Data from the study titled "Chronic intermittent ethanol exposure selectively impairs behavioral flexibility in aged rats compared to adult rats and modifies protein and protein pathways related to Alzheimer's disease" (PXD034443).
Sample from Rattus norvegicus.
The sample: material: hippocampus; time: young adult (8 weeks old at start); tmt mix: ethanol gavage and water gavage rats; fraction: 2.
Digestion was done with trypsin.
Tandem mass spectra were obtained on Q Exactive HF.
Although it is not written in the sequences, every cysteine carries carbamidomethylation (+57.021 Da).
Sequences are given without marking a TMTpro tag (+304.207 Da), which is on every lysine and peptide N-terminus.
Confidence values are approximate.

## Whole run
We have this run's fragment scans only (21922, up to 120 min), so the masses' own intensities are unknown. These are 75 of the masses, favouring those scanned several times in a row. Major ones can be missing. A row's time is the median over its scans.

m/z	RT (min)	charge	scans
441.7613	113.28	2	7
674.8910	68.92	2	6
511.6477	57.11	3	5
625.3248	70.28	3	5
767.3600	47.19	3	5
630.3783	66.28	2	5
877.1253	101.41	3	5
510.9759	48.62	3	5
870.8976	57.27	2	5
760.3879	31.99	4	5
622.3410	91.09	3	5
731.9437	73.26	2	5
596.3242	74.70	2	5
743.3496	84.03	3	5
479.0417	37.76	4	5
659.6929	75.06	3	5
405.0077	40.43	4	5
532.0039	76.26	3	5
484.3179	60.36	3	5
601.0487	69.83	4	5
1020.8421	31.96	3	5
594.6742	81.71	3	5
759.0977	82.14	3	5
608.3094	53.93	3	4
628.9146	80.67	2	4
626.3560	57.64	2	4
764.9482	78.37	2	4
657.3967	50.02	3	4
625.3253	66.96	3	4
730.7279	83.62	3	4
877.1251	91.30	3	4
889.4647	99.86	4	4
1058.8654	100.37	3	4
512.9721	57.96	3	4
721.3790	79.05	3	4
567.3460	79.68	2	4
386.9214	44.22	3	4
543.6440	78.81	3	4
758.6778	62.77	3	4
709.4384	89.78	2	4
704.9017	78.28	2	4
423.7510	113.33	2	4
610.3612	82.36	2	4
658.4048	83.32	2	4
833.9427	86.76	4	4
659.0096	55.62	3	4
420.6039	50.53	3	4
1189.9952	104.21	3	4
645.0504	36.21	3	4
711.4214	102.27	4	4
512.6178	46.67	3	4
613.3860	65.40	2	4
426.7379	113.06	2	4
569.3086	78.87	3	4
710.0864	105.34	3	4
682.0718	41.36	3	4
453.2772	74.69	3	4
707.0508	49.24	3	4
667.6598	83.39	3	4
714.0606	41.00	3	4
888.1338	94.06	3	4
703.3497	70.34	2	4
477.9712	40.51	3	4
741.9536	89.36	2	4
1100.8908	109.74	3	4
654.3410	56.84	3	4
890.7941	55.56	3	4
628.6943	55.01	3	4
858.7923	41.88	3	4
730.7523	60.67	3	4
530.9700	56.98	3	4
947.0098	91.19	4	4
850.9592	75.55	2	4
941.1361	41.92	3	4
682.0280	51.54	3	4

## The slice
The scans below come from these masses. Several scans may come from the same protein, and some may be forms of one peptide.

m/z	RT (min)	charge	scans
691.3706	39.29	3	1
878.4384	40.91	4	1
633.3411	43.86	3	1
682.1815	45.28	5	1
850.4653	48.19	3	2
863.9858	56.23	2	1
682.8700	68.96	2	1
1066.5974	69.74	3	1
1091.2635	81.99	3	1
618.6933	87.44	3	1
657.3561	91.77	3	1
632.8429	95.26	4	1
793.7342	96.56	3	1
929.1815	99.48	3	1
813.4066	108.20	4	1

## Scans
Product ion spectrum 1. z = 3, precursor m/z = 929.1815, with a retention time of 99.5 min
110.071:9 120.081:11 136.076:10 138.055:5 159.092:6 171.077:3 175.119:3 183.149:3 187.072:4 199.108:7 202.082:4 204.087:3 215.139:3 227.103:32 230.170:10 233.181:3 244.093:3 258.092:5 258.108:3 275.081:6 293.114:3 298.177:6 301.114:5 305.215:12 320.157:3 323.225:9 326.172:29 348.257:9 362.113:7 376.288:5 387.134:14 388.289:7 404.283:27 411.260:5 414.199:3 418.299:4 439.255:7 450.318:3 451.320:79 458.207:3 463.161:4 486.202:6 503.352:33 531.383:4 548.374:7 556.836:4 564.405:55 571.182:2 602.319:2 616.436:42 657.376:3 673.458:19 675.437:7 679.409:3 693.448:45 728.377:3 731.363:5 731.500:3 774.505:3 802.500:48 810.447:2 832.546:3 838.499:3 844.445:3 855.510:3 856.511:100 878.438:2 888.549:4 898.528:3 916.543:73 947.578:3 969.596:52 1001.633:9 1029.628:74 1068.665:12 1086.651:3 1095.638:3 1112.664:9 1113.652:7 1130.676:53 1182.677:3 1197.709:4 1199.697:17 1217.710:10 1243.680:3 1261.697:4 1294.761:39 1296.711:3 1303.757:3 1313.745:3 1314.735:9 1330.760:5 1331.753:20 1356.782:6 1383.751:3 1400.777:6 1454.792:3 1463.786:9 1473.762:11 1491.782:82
Sequence: VVLGENLTSNCPEVIYEIK
P(correct): 0.99
Could also be: none found
Ions assigned: 451.320: y1, 564.405: y2, 693.448: y3, 856.511: y4, 969.596: y5, 1068.665: y6, 1197.709: y7, 1294.761: y8, 1454.792: y9, 404.283: b1, 503.352: b2, 616.436: b3, 673.458: b4, 802.500: b5, 916.543: b6, 1029.628: b7, 1130.676: b8, 1217.710: b9, 1331.753: b10, 1491.782: b11, 675.437: y3-H2O, 838.499: y4-H2O, 898.528: b6-H2O, 1112.664: b8-H2O, 1113.652: b8-NH3, 1199.697: b9-H2O, 1313.745: b10-H2O, 1314.735: b10-NH3, 1473.762: b11-H2O, 376.288: a1, 774.505: a5, 888.549: a6, 1001.633: a7, 1303.757: a10, 1463.786: a11, 187.072: int. GE, 199.108: int. PE-CO, 202.082: int. SN, 215.139: int. LT, 227.103: int. PE, 244.093: int. EN, 258.092: int. CP, 275.081: int. NC, 293.114: int. YE, 301.114: int. GEN, 326.172: int. PEV, 362.113: int. SNC, 387.134: int. CPE, 414.199: int. LGEN, 439.255: int. PEVI, 463.161: int. TSNC, 486.202: int. CPEV, 602.319: int. PEVIY, 731.363: int. PEVIYE, 136.076: Y immonium, 305.215: whole tag

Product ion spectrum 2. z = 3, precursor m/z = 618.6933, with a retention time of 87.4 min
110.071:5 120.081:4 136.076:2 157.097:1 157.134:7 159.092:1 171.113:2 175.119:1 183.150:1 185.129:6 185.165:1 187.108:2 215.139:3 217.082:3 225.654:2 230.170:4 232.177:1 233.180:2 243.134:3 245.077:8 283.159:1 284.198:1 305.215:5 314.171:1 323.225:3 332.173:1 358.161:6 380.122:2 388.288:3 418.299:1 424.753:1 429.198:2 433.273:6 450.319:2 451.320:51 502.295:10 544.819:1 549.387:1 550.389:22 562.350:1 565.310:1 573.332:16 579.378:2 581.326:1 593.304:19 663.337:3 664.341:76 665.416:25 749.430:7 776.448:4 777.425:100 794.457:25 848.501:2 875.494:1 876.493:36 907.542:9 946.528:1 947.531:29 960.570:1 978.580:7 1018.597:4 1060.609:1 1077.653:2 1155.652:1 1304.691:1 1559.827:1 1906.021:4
Sequence: QCALVALEDVK
P(correct): 0.99
Could also be: none found
Ions assigned: 451.320: y1, 550.389: y2, 665.416: y3, 794.457: y4, 907.542: y5, 978.580: y6, 1077.653: y7, 433.273: b1, 593.304: b2, 664.341: b3, 777.425: b4, 876.493: b5, 947.531: b6, 1060.609: b7, 1304.691: b9, 776.448: y4-H2O, 960.570: y6-H2O, 565.310: a2, 749.430: a4, 848.501: a5, 157.134: int. AL-CO, 171.113: int. VA, 185.129: int. AL, 215.139: int. LE-CO, 217.082: int. ED-CO, 243.134: int. LE, 245.077: int. ED, 284.198: int. ALV, 314.171: int. ALE, 358.161: int. LED, 429.198: int. ALED, 305.215: whole tag

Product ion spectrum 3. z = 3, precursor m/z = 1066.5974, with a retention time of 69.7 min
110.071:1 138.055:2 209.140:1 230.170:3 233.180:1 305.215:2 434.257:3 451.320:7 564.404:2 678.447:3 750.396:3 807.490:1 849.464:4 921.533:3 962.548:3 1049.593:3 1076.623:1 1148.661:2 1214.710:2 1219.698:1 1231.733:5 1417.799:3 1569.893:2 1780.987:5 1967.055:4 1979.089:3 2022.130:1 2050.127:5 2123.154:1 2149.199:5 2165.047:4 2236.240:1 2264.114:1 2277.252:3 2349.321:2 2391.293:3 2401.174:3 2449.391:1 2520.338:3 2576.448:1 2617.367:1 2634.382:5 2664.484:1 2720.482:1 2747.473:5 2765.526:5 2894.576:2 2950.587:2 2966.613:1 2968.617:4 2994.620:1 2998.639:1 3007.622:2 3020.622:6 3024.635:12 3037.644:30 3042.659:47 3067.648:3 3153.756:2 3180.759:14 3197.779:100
Sequence: ETSQVILRPGPSPNPTAVQNENLK
P(correct): 0.99
Could also be: none found
Ions assigned: 451.320: y1, 564.404: y2, 678.447: y3, 807.490: y4, 921.533: y5, 1049.593: y6, 1148.661: y7, 1219.698: y8, 1417.799: y10, 1967.055: y16, 2123.154: y17, 2236.240: y18, 2349.321: y19, 2576.448: y21, 434.257: b1, 750.396: b4, 849.464: b5, 962.548: b6, 1231.733: b8, 1569.893: b12, 1780.987: b14, 1979.089: b16, 2050.127: b17, 2149.199: b18, 2277.252: b19, 2391.293: b20, 2520.338: b21, 2634.382: b22, 2747.473: b23, 1214.710: b8-NH3, 2617.367: b22-NH3, 2022.130: a17, 3197.779: parent, 305.215: whole tag

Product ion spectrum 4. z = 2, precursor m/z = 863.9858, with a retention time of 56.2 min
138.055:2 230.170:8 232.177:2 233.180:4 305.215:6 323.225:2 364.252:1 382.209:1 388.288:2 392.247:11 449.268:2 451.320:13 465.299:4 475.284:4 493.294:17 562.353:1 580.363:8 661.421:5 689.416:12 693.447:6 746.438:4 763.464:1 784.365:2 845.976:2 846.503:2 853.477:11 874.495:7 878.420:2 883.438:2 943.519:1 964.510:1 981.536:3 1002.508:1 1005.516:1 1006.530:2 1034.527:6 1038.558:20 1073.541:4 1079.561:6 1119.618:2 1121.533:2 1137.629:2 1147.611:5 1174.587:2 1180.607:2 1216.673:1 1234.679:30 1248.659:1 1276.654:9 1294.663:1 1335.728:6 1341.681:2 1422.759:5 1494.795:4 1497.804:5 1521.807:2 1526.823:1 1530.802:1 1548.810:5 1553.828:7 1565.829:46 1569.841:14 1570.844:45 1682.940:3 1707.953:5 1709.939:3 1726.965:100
Sequence: STPVGQCLEK
P(correct): 0.99
Could also be: none found
Ions assigned: 451.320: y1, 580.363: y2, 693.447: y3, 853.477: y4, 981.536: y5, 1038.558: y6, 1137.629: y7, 1234.679: y8, 1335.728: y9, 392.247: b1, 493.294: b2, 689.416: b4, 746.438: b5, 874.495: b6, 1034.527: b7, 1147.611: b8, 1276.654: b9, 964.510: y5-NH3, 1119.618: y7-H2O, 1216.673: y8-H2O, 475.284: b2-H2O, 364.252: a1, 465.299: a2, 562.353: a3, 661.421: a4, 846.503: a6, 1006.530: a7, 1248.659: a9, 1726.965: parent, 382.209: int. PVGQ, 305.215: whole tag

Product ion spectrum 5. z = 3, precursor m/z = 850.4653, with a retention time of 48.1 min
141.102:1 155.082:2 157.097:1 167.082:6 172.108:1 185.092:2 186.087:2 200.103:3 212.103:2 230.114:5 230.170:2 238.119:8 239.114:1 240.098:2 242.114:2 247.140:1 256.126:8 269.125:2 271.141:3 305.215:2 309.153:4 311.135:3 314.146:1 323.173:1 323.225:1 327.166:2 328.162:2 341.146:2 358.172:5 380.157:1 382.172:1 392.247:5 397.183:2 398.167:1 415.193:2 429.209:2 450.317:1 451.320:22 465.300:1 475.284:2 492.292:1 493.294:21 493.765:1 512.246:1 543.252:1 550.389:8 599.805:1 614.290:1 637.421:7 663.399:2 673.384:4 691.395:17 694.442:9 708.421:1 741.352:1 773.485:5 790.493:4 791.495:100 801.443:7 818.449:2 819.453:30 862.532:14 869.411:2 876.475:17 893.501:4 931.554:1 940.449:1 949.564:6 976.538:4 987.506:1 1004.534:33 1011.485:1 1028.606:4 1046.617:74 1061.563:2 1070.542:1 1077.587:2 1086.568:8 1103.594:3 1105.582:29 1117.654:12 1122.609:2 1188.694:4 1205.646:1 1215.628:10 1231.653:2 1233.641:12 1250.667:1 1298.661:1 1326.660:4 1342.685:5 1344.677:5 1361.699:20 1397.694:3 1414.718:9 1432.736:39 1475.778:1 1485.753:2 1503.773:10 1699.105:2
Sequence: STPTQGQTQQAAPSAPGSVK
P(correct): 0.99
Could also be: none found
Ions assigned: 451.320: y1, 550.389: y2, 637.421: y3, 694.442: y4, 791.495: y5, 862.532: y6, 949.564: y7, 475.284: y7++, 1046.617: y8, 1117.654: y9, 1188.694: y10, 392.247: b1, 493.294: b2, 691.395: b4, 819.453: b5, 876.475: b6, 1004.534: b7, 1105.582: b8, 1233.641: b9, 1361.699: b10, 1432.736: b11, 1503.773: b12, 773.485: y5-H2O, 931.554: y7-H2O, 1028.606: y8-H2O, 673.384: b4-H2O, 801.443: b5-H2O, 987.506: b7-NH3, 1215.628: b9-H2O, 1344.677: b10-NH3, 1414.718: b11-H2O, 1485.753: b12-H2O, 465.300: a2, 663.399: a4, 976.538: a7, 1077.587: a8, 1205.646: a9, 1475.778: a12, 155.082: int. PG, 157.097: int. PS-CO, 167.082: int. PS-H2O, 172.108: int. QA-CO, 185.092: int. PS, 186.087: int. QG, 200.103: int. QA, 212.103: int. TQ-H2O, 230.114: int. TQ, 242.114: int. PGS, 271.141: int. QAA, 314.146: int. QGQ, 327.166: int. PTQ, 328.162: int. QQA, 358.172: int. QTQ, 415.193: int. TQGQ, 429.209: int. TQQA, 512.246: int. PTQGQ, 305.215: whole tag

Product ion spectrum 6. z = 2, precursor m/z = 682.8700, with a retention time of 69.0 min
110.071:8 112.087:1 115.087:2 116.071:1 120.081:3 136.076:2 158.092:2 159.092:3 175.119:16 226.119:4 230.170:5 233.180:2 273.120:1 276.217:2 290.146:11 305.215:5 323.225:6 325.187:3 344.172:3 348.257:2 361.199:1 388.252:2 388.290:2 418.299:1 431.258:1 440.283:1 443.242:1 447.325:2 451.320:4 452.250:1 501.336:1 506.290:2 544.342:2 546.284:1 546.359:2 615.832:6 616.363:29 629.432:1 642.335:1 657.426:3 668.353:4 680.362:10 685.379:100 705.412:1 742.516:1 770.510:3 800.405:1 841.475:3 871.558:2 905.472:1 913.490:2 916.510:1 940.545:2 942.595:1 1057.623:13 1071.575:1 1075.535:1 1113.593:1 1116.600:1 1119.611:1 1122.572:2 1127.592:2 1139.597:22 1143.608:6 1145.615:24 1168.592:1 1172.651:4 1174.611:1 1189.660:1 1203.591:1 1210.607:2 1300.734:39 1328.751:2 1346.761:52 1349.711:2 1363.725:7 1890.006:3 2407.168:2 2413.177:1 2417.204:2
Sequence: M(ox)LDPQVWR
P(correct): 0.99
Could also be: none found
Ions assigned: 175.119: y1, 361.199: y2, 685.379: y5, 800.405: y6, 913.490: y7, 452.250: b1, 680.362: b3, 905.472: b5, 158.092: y1-NH3, 344.172: y2-NH3, 443.242: y3-NH3, 668.353: y5-NH3, 501.336: b2-CH4SO, 616.363: b3-CH4SO, 841.475: b5-CH4SO, 940.545: b6-CH4SO, 325.187: int. PQV, 112.087: R-NH3 immonium, 159.092: W immonium, 305.215: whole tag

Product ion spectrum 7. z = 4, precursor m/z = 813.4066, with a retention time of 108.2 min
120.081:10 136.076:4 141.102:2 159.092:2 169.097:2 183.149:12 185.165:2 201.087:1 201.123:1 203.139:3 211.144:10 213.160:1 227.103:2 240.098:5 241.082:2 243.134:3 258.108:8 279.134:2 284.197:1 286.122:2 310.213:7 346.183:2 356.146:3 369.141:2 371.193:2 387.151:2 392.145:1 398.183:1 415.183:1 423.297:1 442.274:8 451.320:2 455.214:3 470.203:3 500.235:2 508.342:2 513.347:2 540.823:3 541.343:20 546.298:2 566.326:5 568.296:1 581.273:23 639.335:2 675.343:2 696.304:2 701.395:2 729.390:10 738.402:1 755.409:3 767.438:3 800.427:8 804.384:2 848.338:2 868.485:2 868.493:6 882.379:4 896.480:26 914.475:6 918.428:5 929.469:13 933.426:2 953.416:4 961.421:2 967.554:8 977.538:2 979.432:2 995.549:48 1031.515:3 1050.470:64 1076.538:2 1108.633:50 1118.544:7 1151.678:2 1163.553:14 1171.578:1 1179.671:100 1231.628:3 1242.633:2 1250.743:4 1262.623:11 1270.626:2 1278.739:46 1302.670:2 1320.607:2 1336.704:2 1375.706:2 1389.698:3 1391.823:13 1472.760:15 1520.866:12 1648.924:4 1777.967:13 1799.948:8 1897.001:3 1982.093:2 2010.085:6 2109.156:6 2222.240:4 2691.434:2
Sequence: GFGYAEFEDLDSLLSALSLNEESLGNR
P(correct): 0.90
Could also be: none found
Ions assigned: 346.183: y3, 546.298: y5, 675.343: y6, 804.384: y7, 918.428: y8, 1031.515: y9, 1118.544: y10, 1231.628: y11, 1302.670: y12, 1389.698: y13, 566.326: b3, 729.390: b4, 800.427: b5, 929.469: b6, 1076.538: b7, 1320.607: b9, 701.395: a4, 120.081: F immonium, 136.076: Y immonium

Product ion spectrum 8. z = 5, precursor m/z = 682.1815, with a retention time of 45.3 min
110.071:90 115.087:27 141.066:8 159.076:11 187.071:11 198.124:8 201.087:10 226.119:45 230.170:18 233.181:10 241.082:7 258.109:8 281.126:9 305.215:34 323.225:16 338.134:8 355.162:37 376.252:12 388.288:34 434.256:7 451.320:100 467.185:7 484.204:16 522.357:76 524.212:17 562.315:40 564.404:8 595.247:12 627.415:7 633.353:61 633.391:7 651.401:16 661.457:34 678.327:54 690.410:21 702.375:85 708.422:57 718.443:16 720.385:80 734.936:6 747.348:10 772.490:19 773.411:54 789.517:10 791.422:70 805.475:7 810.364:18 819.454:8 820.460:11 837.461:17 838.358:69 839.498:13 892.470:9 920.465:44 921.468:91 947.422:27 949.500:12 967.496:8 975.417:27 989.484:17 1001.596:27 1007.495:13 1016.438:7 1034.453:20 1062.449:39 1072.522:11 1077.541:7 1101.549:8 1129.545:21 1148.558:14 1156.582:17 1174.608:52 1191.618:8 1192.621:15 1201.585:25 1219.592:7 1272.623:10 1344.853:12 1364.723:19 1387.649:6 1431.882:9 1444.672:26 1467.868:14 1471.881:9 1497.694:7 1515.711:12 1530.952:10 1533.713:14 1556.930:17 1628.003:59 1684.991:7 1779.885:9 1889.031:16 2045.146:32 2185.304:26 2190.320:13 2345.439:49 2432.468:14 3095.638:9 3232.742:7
Sequence: EEDCHSPTSKPPKPDQPLK
P(correct): 0.99
Could also be: none found
Ions assigned: 451.320: y1, 564.404: y2, 661.457: y3, 789.517: y4, 1001.596: y6, 1530.952: y8, 1628.003: y9, 2345.439: y13, 2432.468: y14, 434.256: b1, 678.327: b3, 838.358: b4, 975.417: b5, 1062.449: b6, 1779.885: b10, 772.490: y4-NH3, 1364.723: b16-H2O++, 810.364: a4, 947.422: a5, 1034.453: a6, 627.415: int. KPP, 718.443: int. PTSK, 839.498: int. PPKPD, 110.071: H immonium, 305.215: whole tag

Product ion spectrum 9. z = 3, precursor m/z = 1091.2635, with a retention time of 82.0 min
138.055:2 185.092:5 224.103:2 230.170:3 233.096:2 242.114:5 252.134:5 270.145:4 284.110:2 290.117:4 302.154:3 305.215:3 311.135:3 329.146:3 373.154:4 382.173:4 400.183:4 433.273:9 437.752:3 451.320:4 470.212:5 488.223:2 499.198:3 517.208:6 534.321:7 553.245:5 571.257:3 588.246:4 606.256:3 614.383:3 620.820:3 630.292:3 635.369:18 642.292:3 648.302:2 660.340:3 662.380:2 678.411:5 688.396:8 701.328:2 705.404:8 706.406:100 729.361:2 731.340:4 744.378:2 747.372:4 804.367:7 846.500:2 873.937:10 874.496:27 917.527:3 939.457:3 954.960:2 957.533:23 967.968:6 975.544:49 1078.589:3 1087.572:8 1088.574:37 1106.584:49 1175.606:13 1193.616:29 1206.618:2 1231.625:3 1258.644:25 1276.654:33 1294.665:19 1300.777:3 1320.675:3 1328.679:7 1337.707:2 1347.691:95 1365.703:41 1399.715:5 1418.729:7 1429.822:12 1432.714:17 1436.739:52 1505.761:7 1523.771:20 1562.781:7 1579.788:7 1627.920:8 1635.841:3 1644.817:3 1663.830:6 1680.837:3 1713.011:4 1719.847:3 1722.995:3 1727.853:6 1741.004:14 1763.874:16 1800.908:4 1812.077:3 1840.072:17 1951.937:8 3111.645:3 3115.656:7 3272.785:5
Sequence: TESVFKEPTLVPESSDTTTYK
P(correct): 0.90
Could also be: none found
Ions assigned: 451.320: y1, 614.383: y2, 917.527: y5, 1206.618: y8, 1432.714: y10, 1300.777: b6, 1429.822: b7, 1627.920: b9, 1741.004: b10, 1840.072: b11, 706.406: b7-H2O++, 1722.995: b10-H2O, 1713.011: a10, 1812.077: a11, 305.215: whole tag

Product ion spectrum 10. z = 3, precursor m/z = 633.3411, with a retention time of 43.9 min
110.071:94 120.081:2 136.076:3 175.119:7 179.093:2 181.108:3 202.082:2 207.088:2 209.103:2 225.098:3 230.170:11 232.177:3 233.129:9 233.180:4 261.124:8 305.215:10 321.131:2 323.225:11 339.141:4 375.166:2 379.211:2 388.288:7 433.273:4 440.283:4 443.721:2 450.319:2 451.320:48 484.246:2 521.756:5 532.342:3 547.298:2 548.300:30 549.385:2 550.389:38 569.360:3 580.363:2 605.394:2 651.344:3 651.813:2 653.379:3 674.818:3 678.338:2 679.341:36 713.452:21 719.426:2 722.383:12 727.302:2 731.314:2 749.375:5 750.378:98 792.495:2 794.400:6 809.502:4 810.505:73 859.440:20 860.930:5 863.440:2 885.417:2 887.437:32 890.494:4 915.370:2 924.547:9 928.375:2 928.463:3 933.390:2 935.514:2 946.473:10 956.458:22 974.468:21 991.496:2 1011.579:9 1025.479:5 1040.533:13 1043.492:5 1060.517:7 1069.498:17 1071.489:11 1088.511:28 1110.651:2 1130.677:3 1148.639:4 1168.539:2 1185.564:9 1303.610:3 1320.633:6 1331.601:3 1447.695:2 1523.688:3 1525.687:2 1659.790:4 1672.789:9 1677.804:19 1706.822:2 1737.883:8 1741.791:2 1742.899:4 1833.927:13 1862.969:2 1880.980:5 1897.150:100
Sequence: QDMAHSNPYVK
P(correct): 0.99
Could also be: none found
Ions assigned: 451.320: y1, 550.389: y2, 713.452: y3, 810.505: y4, 924.547: y5, 1011.579: y6, 1148.639: y7, 433.273: b1, 548.300: b2, 679.341: b3, 750.378: b4, 887.437: b5, 974.468: b6, 1088.511: b7, 1185.564: b8, 674.818: b9++, 1447.695: b10, 792.495: y4-H2O, 956.458: b6-H2O, 1071.489: b7-NH3, 1168.539: b8-NH3, 1331.601: b9-NH3, 651.344: a3, 722.383: a4, 859.440: a5, 946.473: a6, 1060.517: a7, 181.108: int. AH-CO, 202.082: int. SN, 207.088: int. HS-H2O, 209.103: int. AH, 225.098: int. HS, 233.129: int. PY-CO, 261.124: int. PY, 321.131: int. HSN-H2O, 339.141: int. HSN, 375.166: int. NPY, 110.071: H immonium, 136.076: Y immonium, 305.215: whole tag

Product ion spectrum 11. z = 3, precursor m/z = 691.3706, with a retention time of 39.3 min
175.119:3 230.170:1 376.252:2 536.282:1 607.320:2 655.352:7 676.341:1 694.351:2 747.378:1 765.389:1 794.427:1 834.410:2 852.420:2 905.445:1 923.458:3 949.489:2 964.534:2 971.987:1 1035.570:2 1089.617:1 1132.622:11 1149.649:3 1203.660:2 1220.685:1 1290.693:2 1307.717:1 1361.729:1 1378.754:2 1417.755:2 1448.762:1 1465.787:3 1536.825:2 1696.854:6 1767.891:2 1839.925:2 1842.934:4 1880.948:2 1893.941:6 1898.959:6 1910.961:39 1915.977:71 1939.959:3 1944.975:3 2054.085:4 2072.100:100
Sequence: ACASASAPAGLRPGPAASR
P(correct): 0.99
Could also be: none found
Ions assigned: 175.119: y1, 655.352: y7, 1149.649: y12, 1220.685: y13, 1307.717: y14, 1378.754: y15, 1465.787: y16, 1536.825: y17, 1696.854: y18, 376.252: b1, 536.282: b2, 607.320: b3, 694.351: b4, 765.389: b5, 852.420: b6, 923.458: b7, 1417.755: b12, 949.489: b18++, 794.427: y8-NH3, 964.534: y10-NH3, 1035.570: y11-NH3, 1132.622: y12-NH3, 1203.660: y13-NH3, 1290.693: y14-NH3, 1361.729: y15-NH3, 1448.762: y16-NH3, 676.341: b4-H2O, 747.378: b5-H2O, 834.410: b6-H2O, 905.445: b7-H2O, 1880.948: b18-NH3, 2072.100: parent

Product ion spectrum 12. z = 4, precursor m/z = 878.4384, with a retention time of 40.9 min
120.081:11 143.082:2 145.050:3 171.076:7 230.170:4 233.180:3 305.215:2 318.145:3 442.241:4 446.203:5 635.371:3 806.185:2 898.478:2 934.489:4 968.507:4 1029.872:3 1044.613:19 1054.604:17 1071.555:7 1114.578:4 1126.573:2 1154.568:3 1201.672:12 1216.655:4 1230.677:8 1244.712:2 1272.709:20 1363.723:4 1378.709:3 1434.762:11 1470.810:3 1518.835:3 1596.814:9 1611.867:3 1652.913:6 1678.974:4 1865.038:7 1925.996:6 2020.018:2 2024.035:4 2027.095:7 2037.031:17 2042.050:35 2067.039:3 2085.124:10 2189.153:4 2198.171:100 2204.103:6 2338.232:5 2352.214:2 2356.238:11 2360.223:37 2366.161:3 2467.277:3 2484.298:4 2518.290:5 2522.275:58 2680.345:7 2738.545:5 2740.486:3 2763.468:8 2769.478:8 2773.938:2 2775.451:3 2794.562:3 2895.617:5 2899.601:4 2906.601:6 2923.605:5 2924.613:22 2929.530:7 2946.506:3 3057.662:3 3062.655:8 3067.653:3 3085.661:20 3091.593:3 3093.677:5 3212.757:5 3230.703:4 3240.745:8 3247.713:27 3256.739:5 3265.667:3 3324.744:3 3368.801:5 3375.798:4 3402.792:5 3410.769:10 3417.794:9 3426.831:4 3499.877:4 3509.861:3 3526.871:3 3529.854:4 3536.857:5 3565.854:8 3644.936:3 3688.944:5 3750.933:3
Sequence: unidentified

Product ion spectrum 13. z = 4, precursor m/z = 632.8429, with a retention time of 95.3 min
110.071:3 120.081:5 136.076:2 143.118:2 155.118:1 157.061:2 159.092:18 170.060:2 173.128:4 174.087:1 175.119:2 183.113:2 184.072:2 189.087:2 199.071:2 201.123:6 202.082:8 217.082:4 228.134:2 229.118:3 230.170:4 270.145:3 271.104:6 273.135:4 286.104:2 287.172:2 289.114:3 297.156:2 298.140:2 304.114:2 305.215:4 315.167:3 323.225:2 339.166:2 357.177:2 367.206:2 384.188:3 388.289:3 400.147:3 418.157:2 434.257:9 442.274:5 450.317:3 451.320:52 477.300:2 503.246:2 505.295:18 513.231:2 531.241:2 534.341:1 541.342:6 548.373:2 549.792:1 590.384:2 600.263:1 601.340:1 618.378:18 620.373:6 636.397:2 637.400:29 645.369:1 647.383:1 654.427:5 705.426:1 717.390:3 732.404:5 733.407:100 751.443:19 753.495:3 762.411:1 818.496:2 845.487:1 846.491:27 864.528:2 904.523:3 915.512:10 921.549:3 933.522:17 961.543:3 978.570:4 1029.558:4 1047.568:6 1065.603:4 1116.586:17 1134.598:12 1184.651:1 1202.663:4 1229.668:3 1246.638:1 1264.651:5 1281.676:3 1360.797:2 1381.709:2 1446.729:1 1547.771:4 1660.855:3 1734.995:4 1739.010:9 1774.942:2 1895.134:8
Sequence: EALDISNSISESGGLNWK
P(correct): 0.99
Could also be: none found
Ions assigned: 451.320: y1, 637.400: y2, 751.443: y3, 864.528: y4, 921.549: y5, 978.570: y6, 1065.603: y7, 1281.676: y9, 434.257: b1, 505.295: b2, 618.378: b3, 733.407: b4, 846.491: b5, 933.522: b6, 1047.568: b7, 1134.598: b8, 620.373: y2-NH3, 904.523: y5-NH3, 961.543: y6-NH3, 1264.651: y9-NH3, 915.512: b6-H2O, 1029.558: b7-H2O, 1116.586: b8-H2O, 1229.668: b9-H2O, 1446.729: b11-NH3, 477.300: a2, 590.384: a3, 818.496: a5, 173.128: int. IS-CO, 174.087: int. SN-CO, 183.113: int. IS-H2O, 184.072: int. SN-H2O, 189.087: int. SE-CO, 199.071: int. SE-H2O, 201.123: int. IS, 202.082: int. SN, 217.082: int. SE, 228.134: int. LN, 229.118: int. LD, 271.104: int. SNS-H2O, 286.104: int. SES-H2O, 289.114: int. SNS, 297.156: int. ISN-H2O, 304.114: int. SES, 315.167: int. ISN, 159.092: W immonium, 305.215: whole tag

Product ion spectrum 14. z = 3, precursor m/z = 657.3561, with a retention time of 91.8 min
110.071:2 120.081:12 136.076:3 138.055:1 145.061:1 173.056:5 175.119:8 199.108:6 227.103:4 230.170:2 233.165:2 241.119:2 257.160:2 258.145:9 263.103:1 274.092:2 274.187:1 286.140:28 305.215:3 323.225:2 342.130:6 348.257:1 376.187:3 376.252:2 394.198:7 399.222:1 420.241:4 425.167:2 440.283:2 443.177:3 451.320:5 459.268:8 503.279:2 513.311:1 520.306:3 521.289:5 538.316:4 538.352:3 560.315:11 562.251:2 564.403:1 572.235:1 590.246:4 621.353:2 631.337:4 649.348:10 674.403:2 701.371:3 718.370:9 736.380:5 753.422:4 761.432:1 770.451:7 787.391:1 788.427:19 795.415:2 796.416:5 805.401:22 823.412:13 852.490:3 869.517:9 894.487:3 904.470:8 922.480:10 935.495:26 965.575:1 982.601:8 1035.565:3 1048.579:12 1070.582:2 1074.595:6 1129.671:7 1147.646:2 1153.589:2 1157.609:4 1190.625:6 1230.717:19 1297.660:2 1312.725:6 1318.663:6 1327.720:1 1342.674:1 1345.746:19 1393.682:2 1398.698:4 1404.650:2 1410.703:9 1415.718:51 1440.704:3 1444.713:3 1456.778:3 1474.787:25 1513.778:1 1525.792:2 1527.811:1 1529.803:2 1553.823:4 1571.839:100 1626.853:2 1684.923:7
Sequence: DTQSSVLFDITGQVR
P(correct): 0.99
Could also be: none found
Ions assigned: 175.119: y1, 274.187: y2, 459.268: y4, 560.315: y5, 788.427: y7, 935.495: y8, 1048.579: y9, 1147.646: y10, 420.241: b1, 521.289: b2, 649.348: b3, 736.380: b4, 823.412: b5, 922.480: b6, 1035.565: b7, 1297.660: b9, 257.160: y2-NH3, 503.279: b2-H2O, 631.337: b3-H2O, 718.370: b4-H2O, 805.401: b5-H2O, 904.470: b6-H2O, 621.353: a3, 795.415: a5, 894.487: a6, 376.187: int. LFD, 120.081: F immonium, 305.215: whole tag

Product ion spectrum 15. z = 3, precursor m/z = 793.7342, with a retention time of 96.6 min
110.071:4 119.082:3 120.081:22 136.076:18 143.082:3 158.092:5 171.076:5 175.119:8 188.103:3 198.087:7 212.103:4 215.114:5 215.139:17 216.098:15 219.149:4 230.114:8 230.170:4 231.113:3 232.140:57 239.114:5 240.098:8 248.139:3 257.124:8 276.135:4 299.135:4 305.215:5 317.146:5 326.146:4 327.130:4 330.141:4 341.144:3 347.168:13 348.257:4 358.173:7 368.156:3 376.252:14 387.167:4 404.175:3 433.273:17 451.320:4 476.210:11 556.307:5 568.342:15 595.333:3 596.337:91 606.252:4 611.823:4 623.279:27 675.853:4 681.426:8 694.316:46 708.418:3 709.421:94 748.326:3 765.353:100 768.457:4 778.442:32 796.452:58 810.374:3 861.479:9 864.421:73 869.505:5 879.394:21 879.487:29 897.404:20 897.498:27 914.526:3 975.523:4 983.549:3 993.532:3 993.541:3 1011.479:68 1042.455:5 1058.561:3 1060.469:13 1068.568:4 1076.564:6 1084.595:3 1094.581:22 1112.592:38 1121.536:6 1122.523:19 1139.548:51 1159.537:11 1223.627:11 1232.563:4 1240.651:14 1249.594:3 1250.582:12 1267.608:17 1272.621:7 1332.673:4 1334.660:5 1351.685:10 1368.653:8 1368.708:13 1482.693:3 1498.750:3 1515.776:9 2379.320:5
Sequence: AGYLSTNTQQFVAAFEDGR
P(correct): 0.99
Could also be: none found
Ions assigned: 175.119: y1, 232.140: y2, 347.168: y3, 476.210: y4, 623.279: y5, 694.316: y6, 765.353: y7, 864.421: y8, 1139.548: y10, 1267.608: y11, 1368.653: y12, 1482.693: y13, 376.252: b1, 433.273: b2, 596.337: b3, 709.421: b4, 796.452: b5, 897.498: b6, 1112.592: b8, 1240.651: b9, 1368.708: b10, 1515.776: b11, 158.092: y1-NH3, 215.114: y2-NH3, 330.141: y3-NH3, 606.252: y5-NH3, 748.326: y7-NH3, 1121.536: y10-H2O, 1122.523: y10-NH3, 1249.594: y11-H2O, 1250.582: y11-NH3, 778.442: b5-H2O, 879.487: b6-H2O, 993.532: b7-H2O, 1094.581: b8-H2O, 1223.627: b9-NH3, 1351.685: b10-NH3, 1498.750: b11-NH3, 348.257: a1, 568.342: a3, 681.426: a4, 768.457: a5, 869.505: a6, 1084.595: a8, 143.082: int. AA, 188.103: int. TN-CO, 198.087: int. TN-H2O, 212.103: int. TQ-H2O, 216.098: int. TN, 230.114: int. TQ, 248.139: int. QF-CO, 257.124: int. QQ, 276.135: int. QF, 299.135: int. TNT-H2O, 317.146: int. TNT, 358.173: int. TQQ, 404.175: int. STNT, 120.081: F immonium, 136.076: Y immonium, 305.215: whole tag

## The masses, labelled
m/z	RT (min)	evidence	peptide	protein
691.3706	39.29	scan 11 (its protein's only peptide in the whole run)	ACASASAPAGLRPGPAASR	KIAA0930 homolog (A0ABK0L637) (rests on one peptide)
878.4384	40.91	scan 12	unknown	-
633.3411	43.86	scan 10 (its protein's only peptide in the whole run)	QDMAHSNPYVK	Syt17 (rests on one peptide)
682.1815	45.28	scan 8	EEDCHSPTSKPPKPDQPLK	Eif4b
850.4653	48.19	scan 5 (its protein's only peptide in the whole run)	STPTQGQTQQAAPSAPGSVK	Sdk2 (rests on one peptide)
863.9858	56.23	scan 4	STPVGQCLEK	Tom1l2
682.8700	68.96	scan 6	M(ox)LDPQVWR	Slc6a17
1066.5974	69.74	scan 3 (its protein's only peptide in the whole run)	ETSQVILRPGPSPNPTAVQNENLK	Kidins220 (rests on one peptide)
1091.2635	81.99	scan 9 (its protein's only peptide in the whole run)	TESVFKEPTLVPESSDTTTYK	Ndufv3 (rests on one peptide)
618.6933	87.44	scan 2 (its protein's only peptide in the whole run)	QCALVALEDVK	Pfkfb2 (rests on one peptide)
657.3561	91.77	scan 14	DTQSSVLFDITGQVR	Mvp
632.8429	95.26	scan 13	EALDISNSISESGGLNWK	Slc6a17
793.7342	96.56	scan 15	AGYLSTNTQQFVAAFEDGR	Plxnb2
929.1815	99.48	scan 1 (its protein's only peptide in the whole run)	VVLGENLTSNCPEVIYEIK	Plxnc1 (rests on one peptide)
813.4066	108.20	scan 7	GFGYAEFEDLDSLLSALSLNEESLGNR	Eif4b

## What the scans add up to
- Scans 6 and 13: 2 peptides of Sodium-dependent neutral amino acid transporter SLC6A17 (Slc6a17, P31662). These scans cover residues 209-226 and 292-299 of its 727 residues.
- Scans 7 and 8: 2 peptides of Eukaryotic translation initiation factor 4B (Eif4b, Q5RKG9). These scans cover residues 138-164 and 454-472 of its 611 residues.